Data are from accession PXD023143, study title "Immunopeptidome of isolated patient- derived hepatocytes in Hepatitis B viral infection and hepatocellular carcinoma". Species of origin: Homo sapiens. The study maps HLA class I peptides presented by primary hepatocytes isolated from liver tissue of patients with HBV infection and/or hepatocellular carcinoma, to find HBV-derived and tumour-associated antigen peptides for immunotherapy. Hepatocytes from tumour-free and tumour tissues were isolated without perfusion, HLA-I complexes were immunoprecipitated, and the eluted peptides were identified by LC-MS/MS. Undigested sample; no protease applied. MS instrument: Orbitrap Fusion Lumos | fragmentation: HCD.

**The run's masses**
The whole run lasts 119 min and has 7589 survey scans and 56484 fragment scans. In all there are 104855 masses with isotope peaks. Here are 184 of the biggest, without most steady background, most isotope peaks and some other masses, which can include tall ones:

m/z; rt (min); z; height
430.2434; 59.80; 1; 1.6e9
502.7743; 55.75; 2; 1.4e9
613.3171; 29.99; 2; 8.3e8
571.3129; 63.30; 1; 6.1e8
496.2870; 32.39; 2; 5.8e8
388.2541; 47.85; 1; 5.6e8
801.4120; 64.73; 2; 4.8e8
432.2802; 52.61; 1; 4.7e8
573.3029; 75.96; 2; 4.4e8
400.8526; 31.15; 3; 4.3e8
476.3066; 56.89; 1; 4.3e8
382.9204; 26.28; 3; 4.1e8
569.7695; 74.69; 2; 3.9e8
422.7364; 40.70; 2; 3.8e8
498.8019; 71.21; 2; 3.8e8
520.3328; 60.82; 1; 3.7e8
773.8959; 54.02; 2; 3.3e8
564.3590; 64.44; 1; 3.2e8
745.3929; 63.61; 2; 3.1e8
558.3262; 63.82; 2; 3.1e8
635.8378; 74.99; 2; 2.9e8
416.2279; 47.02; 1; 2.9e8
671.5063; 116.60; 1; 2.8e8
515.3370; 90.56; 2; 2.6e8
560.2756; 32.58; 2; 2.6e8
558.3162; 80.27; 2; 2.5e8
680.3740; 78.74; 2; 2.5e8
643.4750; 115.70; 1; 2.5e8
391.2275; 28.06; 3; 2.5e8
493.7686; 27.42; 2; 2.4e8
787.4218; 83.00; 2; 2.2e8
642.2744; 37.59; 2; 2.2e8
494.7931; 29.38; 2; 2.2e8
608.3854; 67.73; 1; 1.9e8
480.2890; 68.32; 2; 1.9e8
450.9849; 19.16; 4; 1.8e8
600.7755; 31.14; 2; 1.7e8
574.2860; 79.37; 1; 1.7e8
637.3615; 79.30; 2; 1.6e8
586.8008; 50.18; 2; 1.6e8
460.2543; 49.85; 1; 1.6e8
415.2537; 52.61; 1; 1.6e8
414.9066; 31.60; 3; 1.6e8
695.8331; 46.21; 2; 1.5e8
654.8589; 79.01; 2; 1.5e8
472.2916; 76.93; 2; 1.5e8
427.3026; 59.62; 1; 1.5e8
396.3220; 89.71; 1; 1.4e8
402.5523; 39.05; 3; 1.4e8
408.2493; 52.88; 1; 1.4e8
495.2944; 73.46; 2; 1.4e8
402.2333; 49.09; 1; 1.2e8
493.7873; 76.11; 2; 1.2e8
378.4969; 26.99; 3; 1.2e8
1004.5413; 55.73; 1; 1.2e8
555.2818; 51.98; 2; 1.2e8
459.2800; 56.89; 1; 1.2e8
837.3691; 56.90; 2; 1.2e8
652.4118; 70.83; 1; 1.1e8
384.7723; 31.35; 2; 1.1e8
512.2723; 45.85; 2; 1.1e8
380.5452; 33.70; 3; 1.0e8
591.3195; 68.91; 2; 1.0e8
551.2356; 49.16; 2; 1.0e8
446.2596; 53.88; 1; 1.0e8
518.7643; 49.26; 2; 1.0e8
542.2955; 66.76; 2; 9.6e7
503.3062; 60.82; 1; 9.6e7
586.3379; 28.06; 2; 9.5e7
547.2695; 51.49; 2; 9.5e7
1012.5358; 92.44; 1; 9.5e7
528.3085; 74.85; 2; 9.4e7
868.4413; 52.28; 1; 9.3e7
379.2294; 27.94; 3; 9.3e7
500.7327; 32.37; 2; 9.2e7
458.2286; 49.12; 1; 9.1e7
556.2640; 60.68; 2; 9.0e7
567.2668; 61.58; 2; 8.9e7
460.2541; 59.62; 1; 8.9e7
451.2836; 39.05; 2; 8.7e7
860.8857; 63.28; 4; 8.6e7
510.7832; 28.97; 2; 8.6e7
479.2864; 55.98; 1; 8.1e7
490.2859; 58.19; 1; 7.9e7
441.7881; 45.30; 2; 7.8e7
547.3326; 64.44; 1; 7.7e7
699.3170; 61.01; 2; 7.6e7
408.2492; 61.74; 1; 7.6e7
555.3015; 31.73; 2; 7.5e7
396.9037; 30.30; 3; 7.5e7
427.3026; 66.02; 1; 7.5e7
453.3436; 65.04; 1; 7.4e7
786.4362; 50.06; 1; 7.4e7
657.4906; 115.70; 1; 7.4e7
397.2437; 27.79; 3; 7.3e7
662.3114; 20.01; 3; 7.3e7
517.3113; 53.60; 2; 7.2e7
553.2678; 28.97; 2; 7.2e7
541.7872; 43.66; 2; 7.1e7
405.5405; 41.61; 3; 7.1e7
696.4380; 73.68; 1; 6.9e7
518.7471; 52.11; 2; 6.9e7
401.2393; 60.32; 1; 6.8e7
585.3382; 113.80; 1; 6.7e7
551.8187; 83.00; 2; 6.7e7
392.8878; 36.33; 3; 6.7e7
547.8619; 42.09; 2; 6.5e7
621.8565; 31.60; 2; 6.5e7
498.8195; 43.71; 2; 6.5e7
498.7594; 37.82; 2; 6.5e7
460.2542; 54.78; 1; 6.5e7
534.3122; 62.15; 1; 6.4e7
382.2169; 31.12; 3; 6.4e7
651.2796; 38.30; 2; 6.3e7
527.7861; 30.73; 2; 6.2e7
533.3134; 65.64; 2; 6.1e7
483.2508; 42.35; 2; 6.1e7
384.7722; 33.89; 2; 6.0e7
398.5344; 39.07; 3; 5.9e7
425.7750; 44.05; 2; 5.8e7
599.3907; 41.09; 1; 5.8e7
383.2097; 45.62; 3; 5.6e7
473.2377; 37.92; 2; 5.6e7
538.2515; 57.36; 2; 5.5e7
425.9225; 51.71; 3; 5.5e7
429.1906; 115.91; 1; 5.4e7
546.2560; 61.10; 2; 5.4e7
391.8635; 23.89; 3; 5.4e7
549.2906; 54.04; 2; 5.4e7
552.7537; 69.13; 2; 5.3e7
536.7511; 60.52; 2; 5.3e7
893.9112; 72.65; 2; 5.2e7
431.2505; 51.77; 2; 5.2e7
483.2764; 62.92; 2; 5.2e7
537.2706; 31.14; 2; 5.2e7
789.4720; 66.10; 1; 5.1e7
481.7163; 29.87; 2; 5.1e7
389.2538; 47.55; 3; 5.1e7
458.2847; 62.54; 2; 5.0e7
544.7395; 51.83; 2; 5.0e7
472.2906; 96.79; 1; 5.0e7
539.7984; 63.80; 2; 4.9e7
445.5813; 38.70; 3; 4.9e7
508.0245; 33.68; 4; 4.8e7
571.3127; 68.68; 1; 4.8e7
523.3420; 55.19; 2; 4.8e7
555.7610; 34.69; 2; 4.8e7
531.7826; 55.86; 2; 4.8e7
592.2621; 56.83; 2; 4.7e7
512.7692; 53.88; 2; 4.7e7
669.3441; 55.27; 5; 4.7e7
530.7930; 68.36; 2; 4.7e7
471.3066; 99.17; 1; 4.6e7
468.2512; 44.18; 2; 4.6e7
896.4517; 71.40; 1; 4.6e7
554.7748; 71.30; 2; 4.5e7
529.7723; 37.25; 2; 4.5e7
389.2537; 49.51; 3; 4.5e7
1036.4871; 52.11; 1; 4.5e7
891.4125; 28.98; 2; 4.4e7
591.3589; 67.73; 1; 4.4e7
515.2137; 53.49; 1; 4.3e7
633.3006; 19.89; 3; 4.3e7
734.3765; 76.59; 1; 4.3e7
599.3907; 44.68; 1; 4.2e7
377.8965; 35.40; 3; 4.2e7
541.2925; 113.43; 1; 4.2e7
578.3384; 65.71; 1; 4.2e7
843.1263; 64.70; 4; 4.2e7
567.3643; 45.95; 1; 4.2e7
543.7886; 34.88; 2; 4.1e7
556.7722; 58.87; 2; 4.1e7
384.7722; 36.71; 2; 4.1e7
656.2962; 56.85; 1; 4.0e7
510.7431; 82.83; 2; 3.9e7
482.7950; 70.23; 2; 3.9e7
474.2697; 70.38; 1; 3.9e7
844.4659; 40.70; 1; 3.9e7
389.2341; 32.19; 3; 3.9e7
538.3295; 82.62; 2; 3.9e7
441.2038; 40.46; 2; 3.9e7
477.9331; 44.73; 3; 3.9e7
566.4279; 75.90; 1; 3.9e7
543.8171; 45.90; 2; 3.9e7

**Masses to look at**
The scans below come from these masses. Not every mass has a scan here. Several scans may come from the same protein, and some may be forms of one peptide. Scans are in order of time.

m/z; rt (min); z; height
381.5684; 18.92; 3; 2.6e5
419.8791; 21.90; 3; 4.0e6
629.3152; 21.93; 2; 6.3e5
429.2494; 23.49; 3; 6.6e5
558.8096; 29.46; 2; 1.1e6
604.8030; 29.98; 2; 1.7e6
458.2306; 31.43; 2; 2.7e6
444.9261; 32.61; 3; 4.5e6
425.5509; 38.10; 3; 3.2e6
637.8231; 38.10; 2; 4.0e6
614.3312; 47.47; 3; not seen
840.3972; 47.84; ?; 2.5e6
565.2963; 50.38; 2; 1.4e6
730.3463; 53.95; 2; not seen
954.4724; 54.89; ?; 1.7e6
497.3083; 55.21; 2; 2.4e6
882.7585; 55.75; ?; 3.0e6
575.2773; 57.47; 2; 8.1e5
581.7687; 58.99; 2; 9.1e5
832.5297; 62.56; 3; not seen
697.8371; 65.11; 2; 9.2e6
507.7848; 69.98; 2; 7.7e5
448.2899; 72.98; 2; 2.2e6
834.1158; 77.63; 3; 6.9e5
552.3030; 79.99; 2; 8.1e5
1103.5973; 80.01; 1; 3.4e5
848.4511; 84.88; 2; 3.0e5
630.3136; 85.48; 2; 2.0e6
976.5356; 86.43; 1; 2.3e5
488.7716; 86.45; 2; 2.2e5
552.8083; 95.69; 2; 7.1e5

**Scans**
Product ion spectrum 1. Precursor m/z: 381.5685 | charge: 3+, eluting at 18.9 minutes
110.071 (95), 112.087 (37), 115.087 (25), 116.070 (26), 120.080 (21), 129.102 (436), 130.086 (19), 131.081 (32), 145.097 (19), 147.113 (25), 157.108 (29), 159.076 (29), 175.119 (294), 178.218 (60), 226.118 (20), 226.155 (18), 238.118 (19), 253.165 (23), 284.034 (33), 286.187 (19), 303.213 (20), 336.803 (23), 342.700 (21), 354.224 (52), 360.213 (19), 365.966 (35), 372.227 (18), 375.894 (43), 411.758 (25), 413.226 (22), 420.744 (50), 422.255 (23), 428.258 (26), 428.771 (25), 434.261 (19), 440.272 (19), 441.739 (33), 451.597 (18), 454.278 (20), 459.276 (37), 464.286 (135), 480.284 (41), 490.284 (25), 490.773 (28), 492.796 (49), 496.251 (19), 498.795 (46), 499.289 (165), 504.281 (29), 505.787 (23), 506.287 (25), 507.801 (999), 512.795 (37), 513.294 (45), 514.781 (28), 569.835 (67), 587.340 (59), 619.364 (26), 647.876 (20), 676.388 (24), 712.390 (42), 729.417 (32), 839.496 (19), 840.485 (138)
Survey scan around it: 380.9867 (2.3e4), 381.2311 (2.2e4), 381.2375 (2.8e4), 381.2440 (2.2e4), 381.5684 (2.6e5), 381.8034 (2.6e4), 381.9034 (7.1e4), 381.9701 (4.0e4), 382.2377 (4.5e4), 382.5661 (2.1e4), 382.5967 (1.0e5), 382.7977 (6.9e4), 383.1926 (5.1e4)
Match: KSALRFHKR
Chance of being right: 99%
Alternatives: n/a
Protein: PH-interacting protein (PHIP, Q8WWQ0)
Peak labels:
507.801: y(8)(2+)
175.119: y(1)
499.289: y(8)-NH3(2+)
840.485: b(7)
464.286: y(7)(2+)
110.071: imm H
587.340: y(4)
420.744: b(7)(2+)
498.795: y(8)-H2O(2+)
375.894: prec-NH3(3+)
112.087: imm R-NH3
131.081: SA-CO internal
157.108: y(1)-H2O
159.076: SA internal
428.258: SALR internal
428.771: y(6)(2+)
413.226: FHK internal
120.080: imm F
303.213: y(2)
839.496: y(6)-NH3
440.272: y(3)
286.187: y(2)-NH3
372.227: y(5)(2+)

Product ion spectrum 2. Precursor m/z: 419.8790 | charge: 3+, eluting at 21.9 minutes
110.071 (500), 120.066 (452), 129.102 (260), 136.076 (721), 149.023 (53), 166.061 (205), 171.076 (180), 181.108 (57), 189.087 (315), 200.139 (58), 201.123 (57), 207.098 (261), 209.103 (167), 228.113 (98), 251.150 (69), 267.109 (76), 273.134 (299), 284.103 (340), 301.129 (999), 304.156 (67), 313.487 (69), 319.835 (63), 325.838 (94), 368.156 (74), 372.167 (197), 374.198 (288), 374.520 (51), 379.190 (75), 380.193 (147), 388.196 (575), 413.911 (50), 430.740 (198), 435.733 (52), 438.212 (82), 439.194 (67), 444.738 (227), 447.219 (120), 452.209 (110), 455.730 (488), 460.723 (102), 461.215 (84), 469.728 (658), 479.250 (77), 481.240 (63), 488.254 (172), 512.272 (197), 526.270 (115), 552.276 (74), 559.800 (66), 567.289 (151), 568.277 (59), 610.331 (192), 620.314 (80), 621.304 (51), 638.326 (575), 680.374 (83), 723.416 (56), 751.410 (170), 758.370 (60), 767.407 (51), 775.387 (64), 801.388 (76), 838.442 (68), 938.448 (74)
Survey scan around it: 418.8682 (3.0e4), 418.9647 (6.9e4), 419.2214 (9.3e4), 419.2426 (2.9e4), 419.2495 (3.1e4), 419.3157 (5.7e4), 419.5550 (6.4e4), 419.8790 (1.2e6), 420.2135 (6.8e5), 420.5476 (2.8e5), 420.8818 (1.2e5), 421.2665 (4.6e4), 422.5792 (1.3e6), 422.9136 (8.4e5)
Match: YHAKATEHLST
Chance of being right: 99%
Alternatives: n/a
Protein: Apolipoprotein A-I (APOA1, P02647)
Peak labels:
301.129: b(2)
136.076: imm Y
469.728: b(8)(2+)
110.071: imm H
120.066: y(1)
189.087: y(2)-H2O
273.134: a(2)
207.098: y(2)
372.167: b(3)
209.103: HA internal
380.193: EHL internal
526.270: b(9)(2+)
460.723: b(8)-H2O(2+)
461.215: b(8)-NH3(2+)
479.250: y(9)(2+)
267.109: EH internal
801.388: b(7)
368.156: TEH internal
938.448: b(8)
251.150: HL internal
439.194: ATEH internal
481.240: TEHL internal
758.370: y(7)
568.277: y(5)-H2O
200.139: AK internal
181.108: HA-CO internal
201.123: LS internal

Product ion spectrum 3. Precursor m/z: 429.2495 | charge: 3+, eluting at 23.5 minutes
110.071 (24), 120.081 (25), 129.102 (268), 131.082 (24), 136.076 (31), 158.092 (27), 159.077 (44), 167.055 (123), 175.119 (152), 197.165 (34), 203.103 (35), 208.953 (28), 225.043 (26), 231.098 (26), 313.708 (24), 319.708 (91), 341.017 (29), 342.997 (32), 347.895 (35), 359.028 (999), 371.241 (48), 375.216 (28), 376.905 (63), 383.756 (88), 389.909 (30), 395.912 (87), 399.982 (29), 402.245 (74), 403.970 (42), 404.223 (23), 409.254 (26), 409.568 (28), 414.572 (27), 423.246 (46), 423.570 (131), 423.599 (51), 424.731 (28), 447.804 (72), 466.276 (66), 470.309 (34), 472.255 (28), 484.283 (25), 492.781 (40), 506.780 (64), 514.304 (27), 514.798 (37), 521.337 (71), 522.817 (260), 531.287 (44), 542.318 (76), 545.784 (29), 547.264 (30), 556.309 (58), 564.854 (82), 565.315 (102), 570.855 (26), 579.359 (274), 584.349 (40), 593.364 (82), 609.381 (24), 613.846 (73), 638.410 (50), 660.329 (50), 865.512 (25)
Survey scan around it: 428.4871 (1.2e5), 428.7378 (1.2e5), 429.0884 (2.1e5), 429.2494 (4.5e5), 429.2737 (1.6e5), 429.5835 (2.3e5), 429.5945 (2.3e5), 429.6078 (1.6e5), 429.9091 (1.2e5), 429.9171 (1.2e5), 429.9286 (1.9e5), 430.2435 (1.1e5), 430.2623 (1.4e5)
Match: RTIVREEGAVR
Chance of being right: 99%
Alternatives: n/a
Protein: Mitochondrial coenzyme A transporter SLC25A42 (SLC25A42, Q86VD7)
Peak labels:
175.119: y(1)
423.570: prec-NH3(3+)
565.315: y(10)(2+)
402.245: y(4)
506.780: b(9)(2+)
556.309: b(10)(2+)
660.329: y(6)
371.241: b(3)
423.246: prec-H2O(3+)
531.287: y(5)
514.798: y(9)(2+)
470.309: b(4)
158.092: y(1)-NH3
609.381: b(5)-NH3
313.708: b(5)(2+)

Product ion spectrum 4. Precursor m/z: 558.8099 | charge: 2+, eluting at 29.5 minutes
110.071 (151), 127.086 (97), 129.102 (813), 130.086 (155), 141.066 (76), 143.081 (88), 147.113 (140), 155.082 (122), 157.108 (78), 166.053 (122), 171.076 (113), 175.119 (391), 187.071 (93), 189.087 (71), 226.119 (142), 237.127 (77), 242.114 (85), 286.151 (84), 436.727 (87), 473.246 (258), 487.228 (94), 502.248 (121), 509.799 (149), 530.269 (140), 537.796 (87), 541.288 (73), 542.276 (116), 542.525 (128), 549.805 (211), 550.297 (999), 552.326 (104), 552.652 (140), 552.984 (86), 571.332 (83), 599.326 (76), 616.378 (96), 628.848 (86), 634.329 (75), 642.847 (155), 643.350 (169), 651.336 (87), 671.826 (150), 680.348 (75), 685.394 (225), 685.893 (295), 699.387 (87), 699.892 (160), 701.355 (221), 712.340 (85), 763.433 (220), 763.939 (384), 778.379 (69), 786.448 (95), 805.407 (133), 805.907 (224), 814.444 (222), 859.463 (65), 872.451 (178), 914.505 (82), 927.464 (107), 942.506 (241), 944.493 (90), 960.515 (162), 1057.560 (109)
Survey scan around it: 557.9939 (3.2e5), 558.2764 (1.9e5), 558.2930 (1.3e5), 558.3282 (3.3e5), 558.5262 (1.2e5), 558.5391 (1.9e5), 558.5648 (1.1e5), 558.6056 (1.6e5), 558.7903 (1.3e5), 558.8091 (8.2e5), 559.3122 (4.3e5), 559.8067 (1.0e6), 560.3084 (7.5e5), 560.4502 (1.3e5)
Match: RTNESLIQR
Chance of being right: 99%
Alternatives: n/a
Protein: Spindle and centriole-associated protein 1 (SPICE1, Q8N0Z3)
Peak labels:
550.297: prec-NH3(2+)
175.119: y(1)
942.506: b(8)
814.444: b(7)
701.355: b(6)
549.805: prec-H2O(2+)
960.515: y(8)
616.378: y(5)
786.448: a(7)
286.151: y(2)-NH3
914.505: a(8)
157.108: y(1)-H2O
859.463: y(7)

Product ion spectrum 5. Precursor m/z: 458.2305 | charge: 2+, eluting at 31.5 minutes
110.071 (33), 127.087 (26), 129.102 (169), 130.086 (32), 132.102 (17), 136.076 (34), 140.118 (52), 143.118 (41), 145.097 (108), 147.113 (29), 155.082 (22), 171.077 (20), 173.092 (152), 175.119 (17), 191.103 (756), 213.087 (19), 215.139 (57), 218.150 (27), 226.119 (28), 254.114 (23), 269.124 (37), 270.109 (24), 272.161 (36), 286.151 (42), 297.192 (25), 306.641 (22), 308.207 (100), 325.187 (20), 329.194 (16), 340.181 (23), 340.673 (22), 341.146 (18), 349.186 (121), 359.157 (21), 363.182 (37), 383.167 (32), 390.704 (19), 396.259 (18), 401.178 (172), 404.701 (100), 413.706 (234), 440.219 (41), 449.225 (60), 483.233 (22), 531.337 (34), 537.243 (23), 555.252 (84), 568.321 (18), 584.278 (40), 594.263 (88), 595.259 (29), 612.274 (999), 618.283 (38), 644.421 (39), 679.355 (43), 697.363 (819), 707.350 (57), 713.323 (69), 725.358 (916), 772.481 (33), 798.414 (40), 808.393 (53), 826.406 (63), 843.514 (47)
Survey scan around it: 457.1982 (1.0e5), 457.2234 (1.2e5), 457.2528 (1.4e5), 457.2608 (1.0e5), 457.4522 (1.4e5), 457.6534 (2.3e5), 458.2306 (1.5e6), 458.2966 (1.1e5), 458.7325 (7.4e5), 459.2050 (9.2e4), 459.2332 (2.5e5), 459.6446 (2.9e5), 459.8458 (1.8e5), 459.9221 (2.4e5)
Match: ERDPGGITA
Chance of being right: 99%
Alternatives: n/a
Protein: B-cell CLL/lymphoma 7 protein family member C (BCL7C, Q8WUZ0)
Peak labels:
612.274: b(6)
725.358: b(7)
697.363: a(7)
191.103: y(2)
413.706: b(8)(2+)
401.178: b(3)
173.092: y(2)-H2O
404.701: b(8)-H2O(2+)
594.263: b(6)-H2O
555.252: b(5)
826.406: b(8)
449.225: prec-H2O(2+)
707.350: b(7)-H2O
215.139: IT internal
808.393: b(8)-H2O
286.151: b(2)
798.414: a(8)
584.278: a(6)
269.124: b(2)-NH3
363.182: b(7)(2+)
272.161: GIT internal
383.167: b(3)-H2O
127.087: PG-CO internal
270.109: DPG internal
537.243: b(5)-H2O
155.082: PG internal
306.641: b(6)(2+)
325.187: PGGI internal
213.087: DP internal

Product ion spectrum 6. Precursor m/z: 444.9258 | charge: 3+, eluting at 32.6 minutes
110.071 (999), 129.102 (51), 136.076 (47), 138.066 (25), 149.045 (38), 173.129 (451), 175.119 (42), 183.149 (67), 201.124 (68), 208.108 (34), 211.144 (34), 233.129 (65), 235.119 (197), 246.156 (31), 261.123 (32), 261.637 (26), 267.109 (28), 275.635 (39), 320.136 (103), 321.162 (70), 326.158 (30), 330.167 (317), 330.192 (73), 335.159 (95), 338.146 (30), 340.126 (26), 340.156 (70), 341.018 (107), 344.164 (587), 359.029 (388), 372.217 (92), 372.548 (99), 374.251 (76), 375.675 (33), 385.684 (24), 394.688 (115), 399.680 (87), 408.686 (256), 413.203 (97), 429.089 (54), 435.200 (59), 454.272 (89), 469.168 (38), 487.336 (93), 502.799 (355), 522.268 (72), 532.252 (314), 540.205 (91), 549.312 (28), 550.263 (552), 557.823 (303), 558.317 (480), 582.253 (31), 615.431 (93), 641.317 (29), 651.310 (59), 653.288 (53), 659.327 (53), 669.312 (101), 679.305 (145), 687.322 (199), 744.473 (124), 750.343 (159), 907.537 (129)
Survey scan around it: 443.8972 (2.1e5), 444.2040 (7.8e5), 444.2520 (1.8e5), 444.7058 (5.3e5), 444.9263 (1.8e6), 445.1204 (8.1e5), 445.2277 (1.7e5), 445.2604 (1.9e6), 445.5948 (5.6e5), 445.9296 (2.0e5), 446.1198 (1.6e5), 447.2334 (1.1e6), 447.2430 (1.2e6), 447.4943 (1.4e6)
Match: SIQPYEKIKAR
Chance of being right: 99%
Alternatives: n/a
Protein: UTP--glucose-1-phosphate uridylyltransferase (UGP2, Q16851)
Peak labels:
558.317: y(9)-NH3(2+)
173.129: a(2)
502.799: y(8)(2+)
557.823: y(9)-H2O(2+)
907.537: y(7)
744.473: y(6)
615.431: y(5)
487.336: y(4)
454.272: y(7)(2+)
374.251: y(3)
201.124: b(2)
136.076: imm Y
175.119: y(1)
246.156: y(2)

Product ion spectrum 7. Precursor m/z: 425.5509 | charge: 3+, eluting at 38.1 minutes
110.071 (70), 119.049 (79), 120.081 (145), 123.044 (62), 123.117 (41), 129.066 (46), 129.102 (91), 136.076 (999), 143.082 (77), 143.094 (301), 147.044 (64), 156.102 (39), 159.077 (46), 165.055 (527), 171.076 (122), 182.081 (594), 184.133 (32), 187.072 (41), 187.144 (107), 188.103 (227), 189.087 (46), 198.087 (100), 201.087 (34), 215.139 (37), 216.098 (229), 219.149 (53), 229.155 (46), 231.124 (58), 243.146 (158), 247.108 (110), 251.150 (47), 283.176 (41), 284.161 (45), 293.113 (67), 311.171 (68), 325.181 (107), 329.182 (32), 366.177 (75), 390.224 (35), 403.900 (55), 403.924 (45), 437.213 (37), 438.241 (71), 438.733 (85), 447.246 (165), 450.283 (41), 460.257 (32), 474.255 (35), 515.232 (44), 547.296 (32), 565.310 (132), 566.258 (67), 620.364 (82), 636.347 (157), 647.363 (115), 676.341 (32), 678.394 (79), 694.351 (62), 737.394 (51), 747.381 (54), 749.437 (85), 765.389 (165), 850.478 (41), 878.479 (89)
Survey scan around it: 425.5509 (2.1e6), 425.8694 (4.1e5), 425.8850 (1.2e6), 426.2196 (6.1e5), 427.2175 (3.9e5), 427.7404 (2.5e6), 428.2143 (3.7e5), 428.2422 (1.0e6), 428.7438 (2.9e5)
Match: NTIAKHIDAEY
Chance of being right: 90%
Alternatives: n/a
Protein: Short/branched chain specific acyl-CoA dehydrogenase, mitochondrial (ACADSB, P45954)
Peak labels:
136.076: imm Y
182.081: y(1)
216.098: b(2)
188.103: a(2)
447.246: b(8)(2+)
647.363: b(6)-H2O
187.144: TI-CO internal
198.087: b(2)-H2O
438.733: b(8)-NH3(2+)
366.177: HID internal
438.241: b(8)-H2O(2+)
110.071: imm H
311.171: b(3)-H2O
293.113: y(2)-H2O
251.150: HI internal
159.077: DA-CO internal
450.283: IAKH internal
187.072: DA internal
215.139: TI internal
437.213: HIDA internal
474.255: b(9)-NH3(2+)
201.087: AE internal
329.182: b(3)

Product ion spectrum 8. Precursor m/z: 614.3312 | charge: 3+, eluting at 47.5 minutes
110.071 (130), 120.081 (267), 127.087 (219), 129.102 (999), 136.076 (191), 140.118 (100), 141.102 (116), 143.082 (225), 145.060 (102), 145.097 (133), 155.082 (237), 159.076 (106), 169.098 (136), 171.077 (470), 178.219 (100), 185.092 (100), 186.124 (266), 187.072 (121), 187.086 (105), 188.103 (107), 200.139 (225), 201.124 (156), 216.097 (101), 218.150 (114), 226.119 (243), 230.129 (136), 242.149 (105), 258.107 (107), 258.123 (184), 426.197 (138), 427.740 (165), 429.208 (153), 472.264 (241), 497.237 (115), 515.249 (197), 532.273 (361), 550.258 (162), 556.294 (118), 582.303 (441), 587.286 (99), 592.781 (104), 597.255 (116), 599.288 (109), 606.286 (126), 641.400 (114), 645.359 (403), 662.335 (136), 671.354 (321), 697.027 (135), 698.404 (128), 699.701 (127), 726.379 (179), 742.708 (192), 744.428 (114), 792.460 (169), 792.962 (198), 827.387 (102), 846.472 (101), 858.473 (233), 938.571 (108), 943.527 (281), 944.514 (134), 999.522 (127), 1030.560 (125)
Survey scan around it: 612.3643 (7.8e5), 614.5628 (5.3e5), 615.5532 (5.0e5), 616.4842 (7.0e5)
Match: unknown

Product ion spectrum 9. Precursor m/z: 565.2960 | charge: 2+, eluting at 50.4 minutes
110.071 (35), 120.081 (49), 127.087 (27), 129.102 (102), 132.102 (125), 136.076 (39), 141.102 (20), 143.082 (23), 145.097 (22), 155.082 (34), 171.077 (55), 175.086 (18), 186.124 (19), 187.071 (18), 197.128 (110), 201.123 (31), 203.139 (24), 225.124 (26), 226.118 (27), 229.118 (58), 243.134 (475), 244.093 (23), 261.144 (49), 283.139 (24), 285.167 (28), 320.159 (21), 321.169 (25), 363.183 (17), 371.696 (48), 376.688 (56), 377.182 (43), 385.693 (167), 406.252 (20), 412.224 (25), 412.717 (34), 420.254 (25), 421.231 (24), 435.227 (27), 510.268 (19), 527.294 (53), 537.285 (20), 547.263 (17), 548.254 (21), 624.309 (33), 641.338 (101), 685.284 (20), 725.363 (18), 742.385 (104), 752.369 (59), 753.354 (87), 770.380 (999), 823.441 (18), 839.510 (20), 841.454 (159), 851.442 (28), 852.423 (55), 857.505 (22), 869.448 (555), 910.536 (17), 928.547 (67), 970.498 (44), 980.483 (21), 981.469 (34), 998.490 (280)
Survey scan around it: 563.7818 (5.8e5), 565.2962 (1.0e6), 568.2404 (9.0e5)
Match: QRIENEVEL
Chance of being right: 99%
Alternatives: n/a
Protein: E3 ubiquitin-protein ligase RNF38 (RNF38, Q9H0F5)
Peak labels:
770.380: b(6)
869.448: b(7)
243.134: y(2)-H2O
998.490: b(8)
385.693: b(6)(2+)
841.454: a(7)
132.102: y(1)
742.385: a(6)
641.338: b(5)
753.354: b(6)-NH3
752.369: b(6)-H2O
229.118: EV internal
376.688: b(6)-H2O(2+)
852.423: b(7)-NH3
527.294: b(4)
261.144: y(2)
970.498: a(8)
377.182: b(6)-NH3(2+)
981.469: b(8)-NH3
624.309: b(5)-NH3
201.123: EV-CO internal
851.442: b(7)-H2O
285.167: b(2)
435.227: b(7)(2+)
321.169: b(5)(2+)
244.093: EN internal
980.483: b(8)-H2O
510.268: b(4)-NH3

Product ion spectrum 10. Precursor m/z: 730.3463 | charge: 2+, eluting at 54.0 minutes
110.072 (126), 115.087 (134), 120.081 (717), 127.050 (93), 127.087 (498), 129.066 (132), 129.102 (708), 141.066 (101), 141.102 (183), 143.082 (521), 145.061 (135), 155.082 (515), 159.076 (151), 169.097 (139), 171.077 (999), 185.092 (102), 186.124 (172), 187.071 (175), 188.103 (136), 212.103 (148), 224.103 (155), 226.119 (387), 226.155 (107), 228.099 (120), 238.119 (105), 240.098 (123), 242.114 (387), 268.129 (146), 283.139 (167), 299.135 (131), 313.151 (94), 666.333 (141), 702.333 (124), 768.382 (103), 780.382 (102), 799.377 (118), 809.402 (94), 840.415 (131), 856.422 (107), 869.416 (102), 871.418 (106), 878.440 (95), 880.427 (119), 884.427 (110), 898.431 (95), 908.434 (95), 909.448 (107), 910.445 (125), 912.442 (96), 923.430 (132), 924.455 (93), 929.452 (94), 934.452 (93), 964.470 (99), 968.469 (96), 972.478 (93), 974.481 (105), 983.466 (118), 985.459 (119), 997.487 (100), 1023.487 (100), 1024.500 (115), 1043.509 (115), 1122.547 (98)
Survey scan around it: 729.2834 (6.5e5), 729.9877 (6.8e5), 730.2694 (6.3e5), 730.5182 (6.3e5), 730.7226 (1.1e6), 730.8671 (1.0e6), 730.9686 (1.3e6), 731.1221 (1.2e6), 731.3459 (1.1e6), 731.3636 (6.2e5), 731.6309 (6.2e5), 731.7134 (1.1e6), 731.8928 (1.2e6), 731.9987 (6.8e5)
Match: no reliable match

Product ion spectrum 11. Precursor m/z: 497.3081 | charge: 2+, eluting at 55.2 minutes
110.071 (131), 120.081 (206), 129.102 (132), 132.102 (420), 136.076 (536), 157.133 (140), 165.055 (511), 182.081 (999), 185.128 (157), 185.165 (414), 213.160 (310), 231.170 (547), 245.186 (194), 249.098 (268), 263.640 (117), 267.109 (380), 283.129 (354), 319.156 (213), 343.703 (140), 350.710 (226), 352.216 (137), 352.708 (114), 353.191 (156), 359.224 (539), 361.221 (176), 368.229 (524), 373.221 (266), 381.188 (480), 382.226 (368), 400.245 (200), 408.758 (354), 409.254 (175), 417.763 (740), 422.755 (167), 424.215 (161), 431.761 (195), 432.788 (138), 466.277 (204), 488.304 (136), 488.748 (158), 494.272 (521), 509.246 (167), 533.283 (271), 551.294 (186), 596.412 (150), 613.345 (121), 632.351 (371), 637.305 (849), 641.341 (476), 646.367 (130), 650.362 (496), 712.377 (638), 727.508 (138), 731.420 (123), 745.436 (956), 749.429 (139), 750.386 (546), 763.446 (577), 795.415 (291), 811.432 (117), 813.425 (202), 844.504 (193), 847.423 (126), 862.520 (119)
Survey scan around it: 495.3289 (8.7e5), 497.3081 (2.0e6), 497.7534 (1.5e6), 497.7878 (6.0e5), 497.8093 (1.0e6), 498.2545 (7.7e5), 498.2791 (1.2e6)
Match: EHGKVVLVL
Chance of being right: 99%
Alternatives: n/a
Protein: Rap guanine nucleotide exchange factor 3 (RAPGEF3, O95398)
Peak labels:
745.436: b(7)-H2O
763.446: b(7)
231.170: y(2)
650.362: b(6)
132.102: y(1)
267.109: b(2)
632.351: b(6)-H2O
382.226: b(7)(2+)
213.160: y(2)-H2O
533.283: b(5)-H2O
249.098: b(2)-H2O
373.221: b(7)-H2O(2+)
431.761: b(8)(2+)
844.504: b(8)-H2O
551.294: b(5)
422.755: b(8)-H2O(2+)
432.788: y(8)(2+)
727.508: y(7)
488.304: prec-H2O(2+)
110.071: imm H
862.520: b(8)
Probably mixed in: ATAHIFATY (2+), giving y(1) 182.081, y(2) 283.129, b(4) 381.188, b(5) 494.272, b(6) 641.341, b(7) 712.377, b(8) 813.425

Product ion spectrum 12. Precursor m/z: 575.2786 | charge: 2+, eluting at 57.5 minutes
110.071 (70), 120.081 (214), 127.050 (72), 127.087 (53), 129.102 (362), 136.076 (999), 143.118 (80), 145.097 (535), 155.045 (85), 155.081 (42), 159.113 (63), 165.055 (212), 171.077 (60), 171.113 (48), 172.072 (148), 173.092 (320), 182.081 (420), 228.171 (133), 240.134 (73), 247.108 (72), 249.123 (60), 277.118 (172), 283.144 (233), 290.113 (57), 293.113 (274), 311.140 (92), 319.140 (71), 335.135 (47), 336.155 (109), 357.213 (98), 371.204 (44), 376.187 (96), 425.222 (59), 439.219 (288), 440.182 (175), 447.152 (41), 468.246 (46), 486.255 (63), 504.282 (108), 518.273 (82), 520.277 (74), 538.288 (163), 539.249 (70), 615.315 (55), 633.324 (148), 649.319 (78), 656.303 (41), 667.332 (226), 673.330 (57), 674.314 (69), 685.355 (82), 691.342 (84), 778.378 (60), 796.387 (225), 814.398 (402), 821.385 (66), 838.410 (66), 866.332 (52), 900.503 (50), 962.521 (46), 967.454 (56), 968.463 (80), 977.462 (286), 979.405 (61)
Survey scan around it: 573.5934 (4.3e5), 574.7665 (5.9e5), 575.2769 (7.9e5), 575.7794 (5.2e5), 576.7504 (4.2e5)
Match: TAYFEVKEY
Chance of being right: 99%
Alternatives: n/a
Protein: Complement C5 (C5, P01031)
Peak labels:
136.076: imm Y
145.097: a(2)
182.081: y(1)
814.398: y(6)
173.092: b(2)
439.219: y(3)
977.462: y(7)
293.113: y(2)-H2O
283.144: YF-CO internal
667.332: y(5)
796.387: y(6)-H2O
120.081: imm F
440.182: YFE internal
277.118: FE internal
538.288: y(4)
228.171: VK internal
336.155: b(3)
504.282: FEVK internal
357.213: EVK internal
376.187: FEV internal
311.140: YF internal
649.319: y(5)-H2O
520.277: y(4)-H2O
539.249: YFEV internal
486.255: EVKE internal
249.123: FE-CO internal
155.081: b(2)-H2O
Probably mixed in: GNYEKVFEY (2+), giving b(2) 172.072, b(3) 335.135, y(5) 685.355, b(6) 691.342, b(7) 838.410, b(8) 967.454

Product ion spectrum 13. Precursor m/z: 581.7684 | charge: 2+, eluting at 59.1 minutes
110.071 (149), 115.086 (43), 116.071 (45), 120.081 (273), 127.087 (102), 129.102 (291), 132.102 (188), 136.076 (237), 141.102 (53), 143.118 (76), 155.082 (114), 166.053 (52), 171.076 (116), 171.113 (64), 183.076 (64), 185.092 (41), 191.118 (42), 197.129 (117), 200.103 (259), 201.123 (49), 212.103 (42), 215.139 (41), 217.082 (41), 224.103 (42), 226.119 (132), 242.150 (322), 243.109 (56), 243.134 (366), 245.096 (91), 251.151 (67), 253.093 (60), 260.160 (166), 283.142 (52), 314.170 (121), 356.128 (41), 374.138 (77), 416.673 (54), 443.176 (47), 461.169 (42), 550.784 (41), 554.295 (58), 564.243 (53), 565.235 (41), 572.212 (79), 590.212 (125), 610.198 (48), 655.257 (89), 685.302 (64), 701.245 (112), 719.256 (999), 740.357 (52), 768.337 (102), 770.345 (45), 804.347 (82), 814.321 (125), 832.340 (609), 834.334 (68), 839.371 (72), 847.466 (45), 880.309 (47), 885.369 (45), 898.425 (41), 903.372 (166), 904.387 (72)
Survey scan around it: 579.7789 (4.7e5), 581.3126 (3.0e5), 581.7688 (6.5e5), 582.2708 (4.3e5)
Match: M[Oxidation]PESEEIAQL
Chance of being right: 99%
Alternatives: n/a
Protein: CDK5 regulatory subunit-associated protein 3 (CDK5RAP3, Q96JB5)
Peak labels:
719.256: b(6)
832.340: b(7)
243.134: y(2)-NH3
242.150: y(2)-H2O
200.103: AQ internal
132.102: y(1)
260.160: y(2)
903.372: b(8)
590.212: b(5)
314.170: y(3)-NH3
701.245: b(6)-H2O
768.337: b(7)-CH4SO
245.096: b(2)
655.257: b(6)-CH4SO
804.347: a(7)
374.138: b(3)
685.302: PESEEI internal
443.176: PESE internal
885.369: b(8)-H2O
461.169: b(4)
356.128: b(3)-H2O
217.082: ES internal

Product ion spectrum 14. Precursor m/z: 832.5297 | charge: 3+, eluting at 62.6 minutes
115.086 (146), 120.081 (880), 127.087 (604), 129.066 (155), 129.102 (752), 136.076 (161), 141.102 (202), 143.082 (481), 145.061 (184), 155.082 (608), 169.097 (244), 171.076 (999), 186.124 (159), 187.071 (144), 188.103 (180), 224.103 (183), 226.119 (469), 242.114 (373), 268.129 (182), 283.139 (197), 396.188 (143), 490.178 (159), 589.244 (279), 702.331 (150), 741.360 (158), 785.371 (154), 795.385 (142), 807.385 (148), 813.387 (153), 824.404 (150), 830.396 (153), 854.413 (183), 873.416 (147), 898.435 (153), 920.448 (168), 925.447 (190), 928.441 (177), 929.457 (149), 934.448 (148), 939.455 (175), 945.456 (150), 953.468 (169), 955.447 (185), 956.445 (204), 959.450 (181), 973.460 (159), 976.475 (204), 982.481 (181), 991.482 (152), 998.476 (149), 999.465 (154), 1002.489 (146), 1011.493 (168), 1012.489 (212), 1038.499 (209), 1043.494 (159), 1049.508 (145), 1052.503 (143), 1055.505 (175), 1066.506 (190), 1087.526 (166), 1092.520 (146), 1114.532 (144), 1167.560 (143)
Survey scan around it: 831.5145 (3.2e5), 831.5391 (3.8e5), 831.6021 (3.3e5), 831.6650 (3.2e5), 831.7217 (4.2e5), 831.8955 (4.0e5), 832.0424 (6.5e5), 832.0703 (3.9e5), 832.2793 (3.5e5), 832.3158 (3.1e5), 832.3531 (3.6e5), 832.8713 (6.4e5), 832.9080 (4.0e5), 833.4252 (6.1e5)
Match: unidentified

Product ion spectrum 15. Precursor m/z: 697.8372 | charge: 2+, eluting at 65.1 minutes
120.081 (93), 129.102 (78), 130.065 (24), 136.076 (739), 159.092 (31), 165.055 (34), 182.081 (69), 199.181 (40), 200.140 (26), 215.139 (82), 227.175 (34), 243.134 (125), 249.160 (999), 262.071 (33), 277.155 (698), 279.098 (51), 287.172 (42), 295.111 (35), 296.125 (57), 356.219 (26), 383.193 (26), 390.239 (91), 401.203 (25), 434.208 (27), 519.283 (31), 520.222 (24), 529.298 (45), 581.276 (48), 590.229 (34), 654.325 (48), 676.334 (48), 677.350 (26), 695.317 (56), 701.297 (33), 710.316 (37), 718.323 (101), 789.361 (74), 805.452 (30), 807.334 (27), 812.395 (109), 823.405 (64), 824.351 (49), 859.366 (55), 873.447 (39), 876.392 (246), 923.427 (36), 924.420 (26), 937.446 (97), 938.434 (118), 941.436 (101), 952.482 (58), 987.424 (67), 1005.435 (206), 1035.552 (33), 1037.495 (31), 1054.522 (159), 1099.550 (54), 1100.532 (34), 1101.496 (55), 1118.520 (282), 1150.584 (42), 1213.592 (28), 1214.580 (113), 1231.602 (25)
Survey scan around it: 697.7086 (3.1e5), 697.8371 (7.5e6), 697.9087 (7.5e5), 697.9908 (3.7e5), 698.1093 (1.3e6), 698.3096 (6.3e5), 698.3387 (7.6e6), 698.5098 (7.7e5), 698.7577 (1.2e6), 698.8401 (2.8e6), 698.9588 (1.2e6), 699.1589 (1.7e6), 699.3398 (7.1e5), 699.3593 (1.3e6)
Match: YLLESAKM[Oxidation]FNY
Chance of being right: 99%
Alternatives: n/a
Protein: Ceramide synthase 2 (CERS2, Q96G23)
Peak labels:
249.160: a(2)
136.076: imm Y
277.155: b(2)
1118.520: y(9)
876.392: y(7)
1005.435: y(8)
1054.522: y(9)-CH4SO
243.134: LE internal
1214.580: y(10)-NH3
812.395: y(7)-CH4SO
941.436: y(8)-CH4SO
718.323: y(5)
120.081: imm F
390.239: b(3)
215.139: LE-CO internal
789.361: y(6)
182.081: y(1)
987.424: y(8)-H2O
952.482: b(8)
296.125: y(2)
859.366: y(7)-NH3
1101.496: y(9)-NH3
1099.550: b(9)
279.098: y(2)-NH3
654.325: y(5)-CH4SO
287.172: SAK internal
199.181: LL-CO internal
295.111: M[Oxidation]F internal
590.229: y(4)
227.175: LL internal
1035.552: b(9)-CH4SO
701.297: y(5)-NH3
519.283: b(4)
805.452: b(7)
1213.592: b(10)
434.208: SAKM[Oxidation] internal
677.350: b(6)
356.219: LLE internal
200.140: AK internal
401.203: LESA internal
1231.602: y(10)

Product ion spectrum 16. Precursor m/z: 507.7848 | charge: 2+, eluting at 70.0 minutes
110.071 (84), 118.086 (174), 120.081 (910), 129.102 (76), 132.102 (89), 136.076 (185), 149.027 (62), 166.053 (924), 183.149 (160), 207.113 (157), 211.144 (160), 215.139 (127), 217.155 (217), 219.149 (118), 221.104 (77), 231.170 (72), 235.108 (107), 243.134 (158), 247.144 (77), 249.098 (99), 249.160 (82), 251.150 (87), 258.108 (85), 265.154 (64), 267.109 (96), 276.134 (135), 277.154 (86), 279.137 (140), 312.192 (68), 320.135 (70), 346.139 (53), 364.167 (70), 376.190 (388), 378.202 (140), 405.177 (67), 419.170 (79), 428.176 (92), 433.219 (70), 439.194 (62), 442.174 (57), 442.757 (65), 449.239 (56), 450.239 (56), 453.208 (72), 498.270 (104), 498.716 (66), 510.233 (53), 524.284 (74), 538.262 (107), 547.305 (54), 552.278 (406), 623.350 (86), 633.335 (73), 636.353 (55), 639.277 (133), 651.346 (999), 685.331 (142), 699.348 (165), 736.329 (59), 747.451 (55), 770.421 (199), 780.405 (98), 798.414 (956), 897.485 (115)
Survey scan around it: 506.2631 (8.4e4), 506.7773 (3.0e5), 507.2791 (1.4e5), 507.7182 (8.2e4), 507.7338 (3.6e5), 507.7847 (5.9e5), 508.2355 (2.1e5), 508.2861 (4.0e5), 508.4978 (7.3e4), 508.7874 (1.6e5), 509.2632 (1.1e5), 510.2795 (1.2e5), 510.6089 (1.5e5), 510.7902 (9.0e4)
Match: IHSDVVFVV
Chance of being right: 99%
Alternatives: n/a
Protein: Ankyrin repeat and BTB/POZ domain-containing protein 1 (ABTB1, Q969K4)
Peak labels:
651.346: b(6)
798.414: b(7)
120.081: imm F
552.278: b(5)
217.155: y(2)
770.421: a(7)
118.086: y(1)
219.149: VF-CO internal
897.485: b(8)
780.405: b(7)-H2O
251.150: b(2)
623.350: a(6)
110.071: imm H
247.144: VF internal
524.284: a(5)
633.335: b(6)-H2O
453.208: b(4)
439.194: HSDV internal

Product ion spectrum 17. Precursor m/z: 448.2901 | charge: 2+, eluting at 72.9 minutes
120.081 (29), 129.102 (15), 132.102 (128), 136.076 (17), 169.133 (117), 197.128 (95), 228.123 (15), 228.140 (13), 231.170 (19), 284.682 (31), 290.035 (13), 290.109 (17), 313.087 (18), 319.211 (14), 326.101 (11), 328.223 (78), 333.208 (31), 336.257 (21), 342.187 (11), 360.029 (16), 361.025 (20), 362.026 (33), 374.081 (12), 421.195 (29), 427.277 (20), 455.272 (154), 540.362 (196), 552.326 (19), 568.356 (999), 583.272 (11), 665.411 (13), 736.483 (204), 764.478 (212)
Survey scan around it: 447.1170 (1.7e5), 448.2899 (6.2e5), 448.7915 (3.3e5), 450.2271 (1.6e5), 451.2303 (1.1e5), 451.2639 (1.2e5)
Match: RQGLLPVL
Chance of being right: 98%
Alternatives: n/a
Protein: Apolipoprotein A-I (APOA1, P02647)
Peak labels:
568.356: b(5)
764.478: b(7)
736.483: a(7)
540.362: a(5)
455.272: b(4)
132.102: y(1)
169.133: PV-CO internal
197.128: PV internal
328.223: y(3)
284.682: b(5)(2+)
333.208: b(6)(2+)
427.277: a(4)
231.170: y(2)
665.411: b(6)
228.140: b(4)(2+)
342.187: b(3)

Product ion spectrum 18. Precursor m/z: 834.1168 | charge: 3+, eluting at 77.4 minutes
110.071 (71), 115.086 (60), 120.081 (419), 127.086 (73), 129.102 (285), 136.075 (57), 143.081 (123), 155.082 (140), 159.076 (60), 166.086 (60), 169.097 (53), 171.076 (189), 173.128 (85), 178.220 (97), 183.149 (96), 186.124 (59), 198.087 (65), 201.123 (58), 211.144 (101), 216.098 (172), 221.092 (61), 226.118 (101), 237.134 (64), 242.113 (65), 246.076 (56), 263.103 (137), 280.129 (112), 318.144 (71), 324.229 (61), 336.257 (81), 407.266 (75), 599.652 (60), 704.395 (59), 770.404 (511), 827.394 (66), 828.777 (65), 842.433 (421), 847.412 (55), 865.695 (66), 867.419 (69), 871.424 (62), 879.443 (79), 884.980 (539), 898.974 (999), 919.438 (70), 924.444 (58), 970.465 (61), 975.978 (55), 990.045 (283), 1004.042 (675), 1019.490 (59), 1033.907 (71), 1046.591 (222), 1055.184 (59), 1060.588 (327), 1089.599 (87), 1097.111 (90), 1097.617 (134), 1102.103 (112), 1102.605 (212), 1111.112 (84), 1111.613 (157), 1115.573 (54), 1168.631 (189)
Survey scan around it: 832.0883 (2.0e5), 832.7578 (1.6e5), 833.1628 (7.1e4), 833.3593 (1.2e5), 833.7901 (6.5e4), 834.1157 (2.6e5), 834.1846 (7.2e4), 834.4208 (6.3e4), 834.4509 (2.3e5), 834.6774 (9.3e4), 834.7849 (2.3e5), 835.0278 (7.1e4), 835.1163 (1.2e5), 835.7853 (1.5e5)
Match: unassigned

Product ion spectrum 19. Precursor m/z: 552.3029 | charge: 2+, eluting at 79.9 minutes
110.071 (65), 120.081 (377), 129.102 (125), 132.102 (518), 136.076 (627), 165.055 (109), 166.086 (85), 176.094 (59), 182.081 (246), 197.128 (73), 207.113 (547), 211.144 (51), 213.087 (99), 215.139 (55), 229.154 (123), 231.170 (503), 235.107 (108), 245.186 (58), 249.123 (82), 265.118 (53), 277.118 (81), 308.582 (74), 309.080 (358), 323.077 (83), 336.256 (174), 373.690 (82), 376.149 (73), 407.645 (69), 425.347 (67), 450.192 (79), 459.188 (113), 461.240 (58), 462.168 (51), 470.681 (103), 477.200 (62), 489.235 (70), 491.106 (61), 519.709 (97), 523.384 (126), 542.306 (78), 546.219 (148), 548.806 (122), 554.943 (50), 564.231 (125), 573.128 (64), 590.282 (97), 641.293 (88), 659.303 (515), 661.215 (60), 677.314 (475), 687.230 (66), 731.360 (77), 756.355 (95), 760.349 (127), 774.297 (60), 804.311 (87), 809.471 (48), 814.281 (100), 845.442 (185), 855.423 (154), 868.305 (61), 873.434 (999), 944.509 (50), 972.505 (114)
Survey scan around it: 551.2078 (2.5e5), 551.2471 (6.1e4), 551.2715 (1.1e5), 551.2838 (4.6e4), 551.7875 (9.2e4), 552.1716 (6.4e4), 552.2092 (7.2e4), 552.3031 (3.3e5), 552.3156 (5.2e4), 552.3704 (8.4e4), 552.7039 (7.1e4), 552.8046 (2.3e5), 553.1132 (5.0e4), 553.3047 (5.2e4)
Match: LPDYTSPVVL
Chance of being right: 98%
Alternatives: n/a
Protein: Developmentally-regulated GTP-binding protein 1 (DRG1, Q9Y295)
Peak labels:
873.434: b(8)
136.076: imm Y
132.102: y(1)
659.303: b(6)-H2O
231.170: y(2)
677.314: b(6)
845.442: a(8)
855.423: b(8)-H2O
564.231: PDYTS internal
972.505: b(9)
213.087: PD internal
590.282: b(5)
756.355: b(7)-H2O
376.149: PDY internal
197.128: PV internal
489.235: b(4)
477.200: PDYT internal
461.240: a(4)
265.118: YT internal
211.144: b(2)
944.509: a(9)

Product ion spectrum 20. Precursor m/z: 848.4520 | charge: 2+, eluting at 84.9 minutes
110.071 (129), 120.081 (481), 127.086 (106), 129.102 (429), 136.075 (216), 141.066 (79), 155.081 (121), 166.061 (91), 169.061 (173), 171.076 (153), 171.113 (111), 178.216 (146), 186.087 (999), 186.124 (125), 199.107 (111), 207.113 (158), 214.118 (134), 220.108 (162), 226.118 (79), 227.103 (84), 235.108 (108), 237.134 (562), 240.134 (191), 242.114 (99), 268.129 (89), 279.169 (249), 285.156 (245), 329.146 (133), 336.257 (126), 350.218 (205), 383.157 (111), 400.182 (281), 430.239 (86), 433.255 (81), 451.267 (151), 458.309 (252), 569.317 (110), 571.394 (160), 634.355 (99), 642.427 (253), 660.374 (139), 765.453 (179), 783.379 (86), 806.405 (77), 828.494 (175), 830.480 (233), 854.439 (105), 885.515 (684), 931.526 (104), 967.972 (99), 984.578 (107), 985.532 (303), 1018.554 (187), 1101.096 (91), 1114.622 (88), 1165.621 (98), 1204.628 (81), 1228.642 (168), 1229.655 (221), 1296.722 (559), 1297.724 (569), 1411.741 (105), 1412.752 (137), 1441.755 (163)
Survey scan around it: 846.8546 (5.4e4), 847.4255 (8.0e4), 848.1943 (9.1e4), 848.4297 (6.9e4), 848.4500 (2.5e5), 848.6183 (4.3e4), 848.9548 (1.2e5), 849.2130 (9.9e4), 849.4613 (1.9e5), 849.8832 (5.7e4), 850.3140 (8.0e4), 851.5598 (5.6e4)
Match: ANVDPTIGYKGITSFL
Chance of being right: 90%
Alternatives: n/a
Protein: Short/branched chain specific acyl-CoA dehydrogenase, mitochondrial (ACADSB, P45954)
Peak labels:
186.087: b(2)
1297.724: y(12)+i
1296.722: y(12)
120.081: imm F
985.532: y(9)
400.182: b(4)
279.169: y(2)
285.156: b(3)
1229.655: b(12)
136.075: imm Y
765.453: y(7)
169.061: b(2)-NH3
660.374: PTIGYK internal
1412.752: y(13)+i
329.146: NVD internal
383.157: b(4)-NH3
1411.741: y(13)
268.129: b(3)-NH3

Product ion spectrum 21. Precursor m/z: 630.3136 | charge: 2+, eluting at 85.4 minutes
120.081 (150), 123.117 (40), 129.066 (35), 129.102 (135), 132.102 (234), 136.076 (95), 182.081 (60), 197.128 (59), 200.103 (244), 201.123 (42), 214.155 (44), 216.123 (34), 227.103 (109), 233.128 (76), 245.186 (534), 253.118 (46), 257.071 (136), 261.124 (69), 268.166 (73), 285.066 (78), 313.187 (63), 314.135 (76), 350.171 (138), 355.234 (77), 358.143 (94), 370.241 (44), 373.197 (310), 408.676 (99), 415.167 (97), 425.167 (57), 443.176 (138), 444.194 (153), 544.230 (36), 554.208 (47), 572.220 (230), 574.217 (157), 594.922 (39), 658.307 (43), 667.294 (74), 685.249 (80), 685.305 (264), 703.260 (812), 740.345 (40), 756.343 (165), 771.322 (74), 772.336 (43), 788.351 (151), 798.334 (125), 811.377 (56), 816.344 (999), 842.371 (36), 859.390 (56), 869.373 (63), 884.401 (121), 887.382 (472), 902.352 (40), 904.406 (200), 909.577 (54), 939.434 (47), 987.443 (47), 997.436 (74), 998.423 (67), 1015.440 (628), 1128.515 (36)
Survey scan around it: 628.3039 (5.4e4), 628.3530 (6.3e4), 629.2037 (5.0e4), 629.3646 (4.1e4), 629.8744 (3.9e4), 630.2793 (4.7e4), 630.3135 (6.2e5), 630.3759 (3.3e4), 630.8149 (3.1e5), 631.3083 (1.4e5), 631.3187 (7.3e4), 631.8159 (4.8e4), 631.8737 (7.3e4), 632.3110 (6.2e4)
Match: MPESEEIAQLL
Chance of being right: 95%
Alternatives: n/a
Protein: CDK5 regulatory subunit-associated protein 3 (CDK5RAP3, Q96JB5)
Peak labels:
816.344: b(7)
703.260: b(6)
1015.440: b(9)
245.186: y(2)
887.382: b(8)
685.305: PESEEI internal
200.103: AQ internal
132.102: y(1)
572.220: PESEE internal
574.217: b(5)
788.351: a(7)
443.176: PESE internal
798.334: b(7)-H2O
227.103: PE internal
358.143: b(3)
685.249: b(6)-H2O
355.234: y(3)-H2O
314.135: PES internal
997.436: b(9)-H2O
869.373: b(8)-H2O
313.187: IAQ internal
859.390: a(8)
987.443: a(9)
1128.515: b(10)

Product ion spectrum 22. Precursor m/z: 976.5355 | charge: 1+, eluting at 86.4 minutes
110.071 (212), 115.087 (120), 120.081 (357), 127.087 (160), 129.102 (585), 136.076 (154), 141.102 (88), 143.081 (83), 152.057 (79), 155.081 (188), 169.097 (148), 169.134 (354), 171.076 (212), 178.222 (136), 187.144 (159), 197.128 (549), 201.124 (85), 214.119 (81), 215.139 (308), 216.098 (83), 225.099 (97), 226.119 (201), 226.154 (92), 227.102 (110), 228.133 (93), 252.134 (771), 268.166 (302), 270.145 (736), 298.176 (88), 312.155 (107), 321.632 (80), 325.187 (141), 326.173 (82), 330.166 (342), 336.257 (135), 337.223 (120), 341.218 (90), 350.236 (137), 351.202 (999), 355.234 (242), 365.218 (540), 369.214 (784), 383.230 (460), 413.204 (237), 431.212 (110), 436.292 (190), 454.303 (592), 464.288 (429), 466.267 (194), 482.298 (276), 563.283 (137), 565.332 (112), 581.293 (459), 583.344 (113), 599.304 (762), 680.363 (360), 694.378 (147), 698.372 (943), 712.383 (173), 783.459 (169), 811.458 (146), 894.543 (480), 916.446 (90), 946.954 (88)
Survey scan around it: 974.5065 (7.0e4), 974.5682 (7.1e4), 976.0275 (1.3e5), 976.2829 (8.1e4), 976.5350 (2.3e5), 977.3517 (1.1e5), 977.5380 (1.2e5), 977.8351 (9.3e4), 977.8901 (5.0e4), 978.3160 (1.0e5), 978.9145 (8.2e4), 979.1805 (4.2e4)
Match: VPATITDIF
Chance of being right: 99%
Alternatives: n/a
Protein: Cytochrome P450 1B1 (CYP1B1, Q16678)
Peak labels:
351.202: b(4)-H2O
698.372: b(7)
369.214: b(4)
252.134: PAT-H2O internal
599.304: PATITD internal
270.145: PAT internal
454.303: a(5)
197.128: b(2)
383.230: PATI internal
464.288: b(5)-H2O
680.363: b(7)-H2O
120.081: imm F
169.134: a(2)
330.166: ITD internal
268.166: b(3)
482.298: b(5)
783.459: a(8)
811.458: b(8)
583.344: b(6)
565.332: b(6)-H2O
431.212: TITD internal
312.155: ITD-H2O internal
341.218: a(4)

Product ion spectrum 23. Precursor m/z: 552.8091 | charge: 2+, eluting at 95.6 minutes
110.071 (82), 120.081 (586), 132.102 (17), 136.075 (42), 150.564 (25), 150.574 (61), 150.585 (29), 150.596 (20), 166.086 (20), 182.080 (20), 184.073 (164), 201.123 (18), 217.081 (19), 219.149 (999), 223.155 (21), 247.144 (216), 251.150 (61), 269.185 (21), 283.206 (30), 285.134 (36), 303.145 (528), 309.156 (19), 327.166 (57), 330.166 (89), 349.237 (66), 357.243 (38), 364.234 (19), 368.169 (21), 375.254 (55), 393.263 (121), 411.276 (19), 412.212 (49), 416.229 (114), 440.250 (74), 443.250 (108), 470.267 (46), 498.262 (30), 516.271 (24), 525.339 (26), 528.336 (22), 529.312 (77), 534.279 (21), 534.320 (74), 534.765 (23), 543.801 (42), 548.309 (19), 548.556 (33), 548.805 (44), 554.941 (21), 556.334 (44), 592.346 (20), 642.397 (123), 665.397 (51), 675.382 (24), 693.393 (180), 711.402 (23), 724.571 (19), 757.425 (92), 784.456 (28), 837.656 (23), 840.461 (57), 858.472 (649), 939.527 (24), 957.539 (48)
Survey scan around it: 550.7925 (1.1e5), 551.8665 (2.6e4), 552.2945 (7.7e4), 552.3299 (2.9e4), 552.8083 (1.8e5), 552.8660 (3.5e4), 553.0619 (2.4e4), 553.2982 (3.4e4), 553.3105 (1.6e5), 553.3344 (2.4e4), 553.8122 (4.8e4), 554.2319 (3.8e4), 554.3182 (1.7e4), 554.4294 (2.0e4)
Match: FVTDLLLHF
Chance of being right: 99%
Alternatives: n/a
Protein: PH-interacting protein (PHIP, Q8WWQ0)
Peak labels:
219.149: a(2)
858.472: y(7)
120.081: imm F
303.145: y(2)
247.144: b(2)
642.397: y(5)
416.229: y(3)
443.250: TDLL internal
757.425: y(6)
330.166: TDL internal
110.071: imm H
529.312: y(4)
251.150: LH internal
840.461: y(7)-H2O
957.539: y(8)
470.267: b(8)(2+)
543.801: prec-H2O(2+)
285.134: y(2)-H2O
784.456: b(7)-H2O
939.527: b(8)
223.155: LH-CO internal
166.086: y(1)
217.081: TD internal
364.234: LLH internal
201.123: VT internal

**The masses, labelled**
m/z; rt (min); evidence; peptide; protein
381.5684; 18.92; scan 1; KSALRFHKR; PHIP
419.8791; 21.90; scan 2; YHAKATEHLST; APOA1
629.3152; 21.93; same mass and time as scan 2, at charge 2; YHAKATEHLST; APOA1
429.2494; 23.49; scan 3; RTIVREEGAVR; SLC25A42
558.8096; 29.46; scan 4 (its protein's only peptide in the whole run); RTNESLIQR; SPICE1 (rests on one peptide)
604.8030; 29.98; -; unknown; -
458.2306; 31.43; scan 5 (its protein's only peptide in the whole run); ERDPGGITA; BCL7C (rests on one peptide)
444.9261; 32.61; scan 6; SIQPYEKIKAR; UGP2
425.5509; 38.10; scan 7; NTIAKHIDAEY; ACADSB
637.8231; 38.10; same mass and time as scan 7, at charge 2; NTIAKHIDAEY; ACADSB
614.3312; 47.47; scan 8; unknown; -
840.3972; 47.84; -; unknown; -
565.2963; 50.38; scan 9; QRIENEVEL; RNF38
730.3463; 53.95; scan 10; unknown; -
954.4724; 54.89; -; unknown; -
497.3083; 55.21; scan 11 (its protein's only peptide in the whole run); EHGKVVLVL; RAPGEF3 (rests on one peptide)
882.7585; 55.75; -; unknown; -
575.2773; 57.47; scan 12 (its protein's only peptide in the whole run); TAYFEVKEY; C5 (rests on one peptide)
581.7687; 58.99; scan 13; M[Oxidation]PESEEIAQL; CDK5RAP3
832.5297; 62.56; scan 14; unknown; -
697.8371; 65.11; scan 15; YLLESAKM[Oxidation]FNY; CERS2
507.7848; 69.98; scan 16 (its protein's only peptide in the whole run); IHSDVVFVV; ABTB1 (rests on one peptide)
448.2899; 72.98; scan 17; RQGLLPVL; APOA1
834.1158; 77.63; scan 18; unknown; -
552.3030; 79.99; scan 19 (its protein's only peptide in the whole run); LPDYTSPVVL; DRG1 (rests on one peptide)
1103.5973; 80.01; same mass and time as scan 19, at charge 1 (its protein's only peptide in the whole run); LPDYTSPVVL; DRG1 (rests on one peptide)
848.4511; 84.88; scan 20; ANVDPTIGYKGITSFL; ACADSB
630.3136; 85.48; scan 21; MPESEEIAQLL; CDK5RAP3
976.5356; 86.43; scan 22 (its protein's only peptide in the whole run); VPATITDIF; CYP1B1 (rests on one peptide)
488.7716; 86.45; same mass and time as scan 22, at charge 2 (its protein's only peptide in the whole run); VPATITDIF; CYP1B1 (rests on one peptide)
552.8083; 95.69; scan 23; FVTDLLLHF; PHIP

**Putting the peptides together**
- Scans 1 and 23: 2 peptides of PH-interacting protein (PHIP, Q8WWQ0). These scans cover residues 1251-1259 and 1426-1434 of its 1821 residues.
- Scans 2 and 17: 2 peptides of Apolipoprotein A-I (APOA1, P02647). These scans cover residues 216-226 and 239-246 of its 267 residues.
- Scans 7 and 20: 2 peptides of Short/branched chain specific acyl-CoA dehydrogenase, mitochondrial (ACADSB, P45954). These scans cover residues 221-236 and 422-432 of its 432 residues.
- Scans 13 and 21: 2 peptides of CDK5 regulatory subunit-associated protein 3 (CDK5RAP3, Q96JB5). These scans cover residues 48-58 of its 506 residues.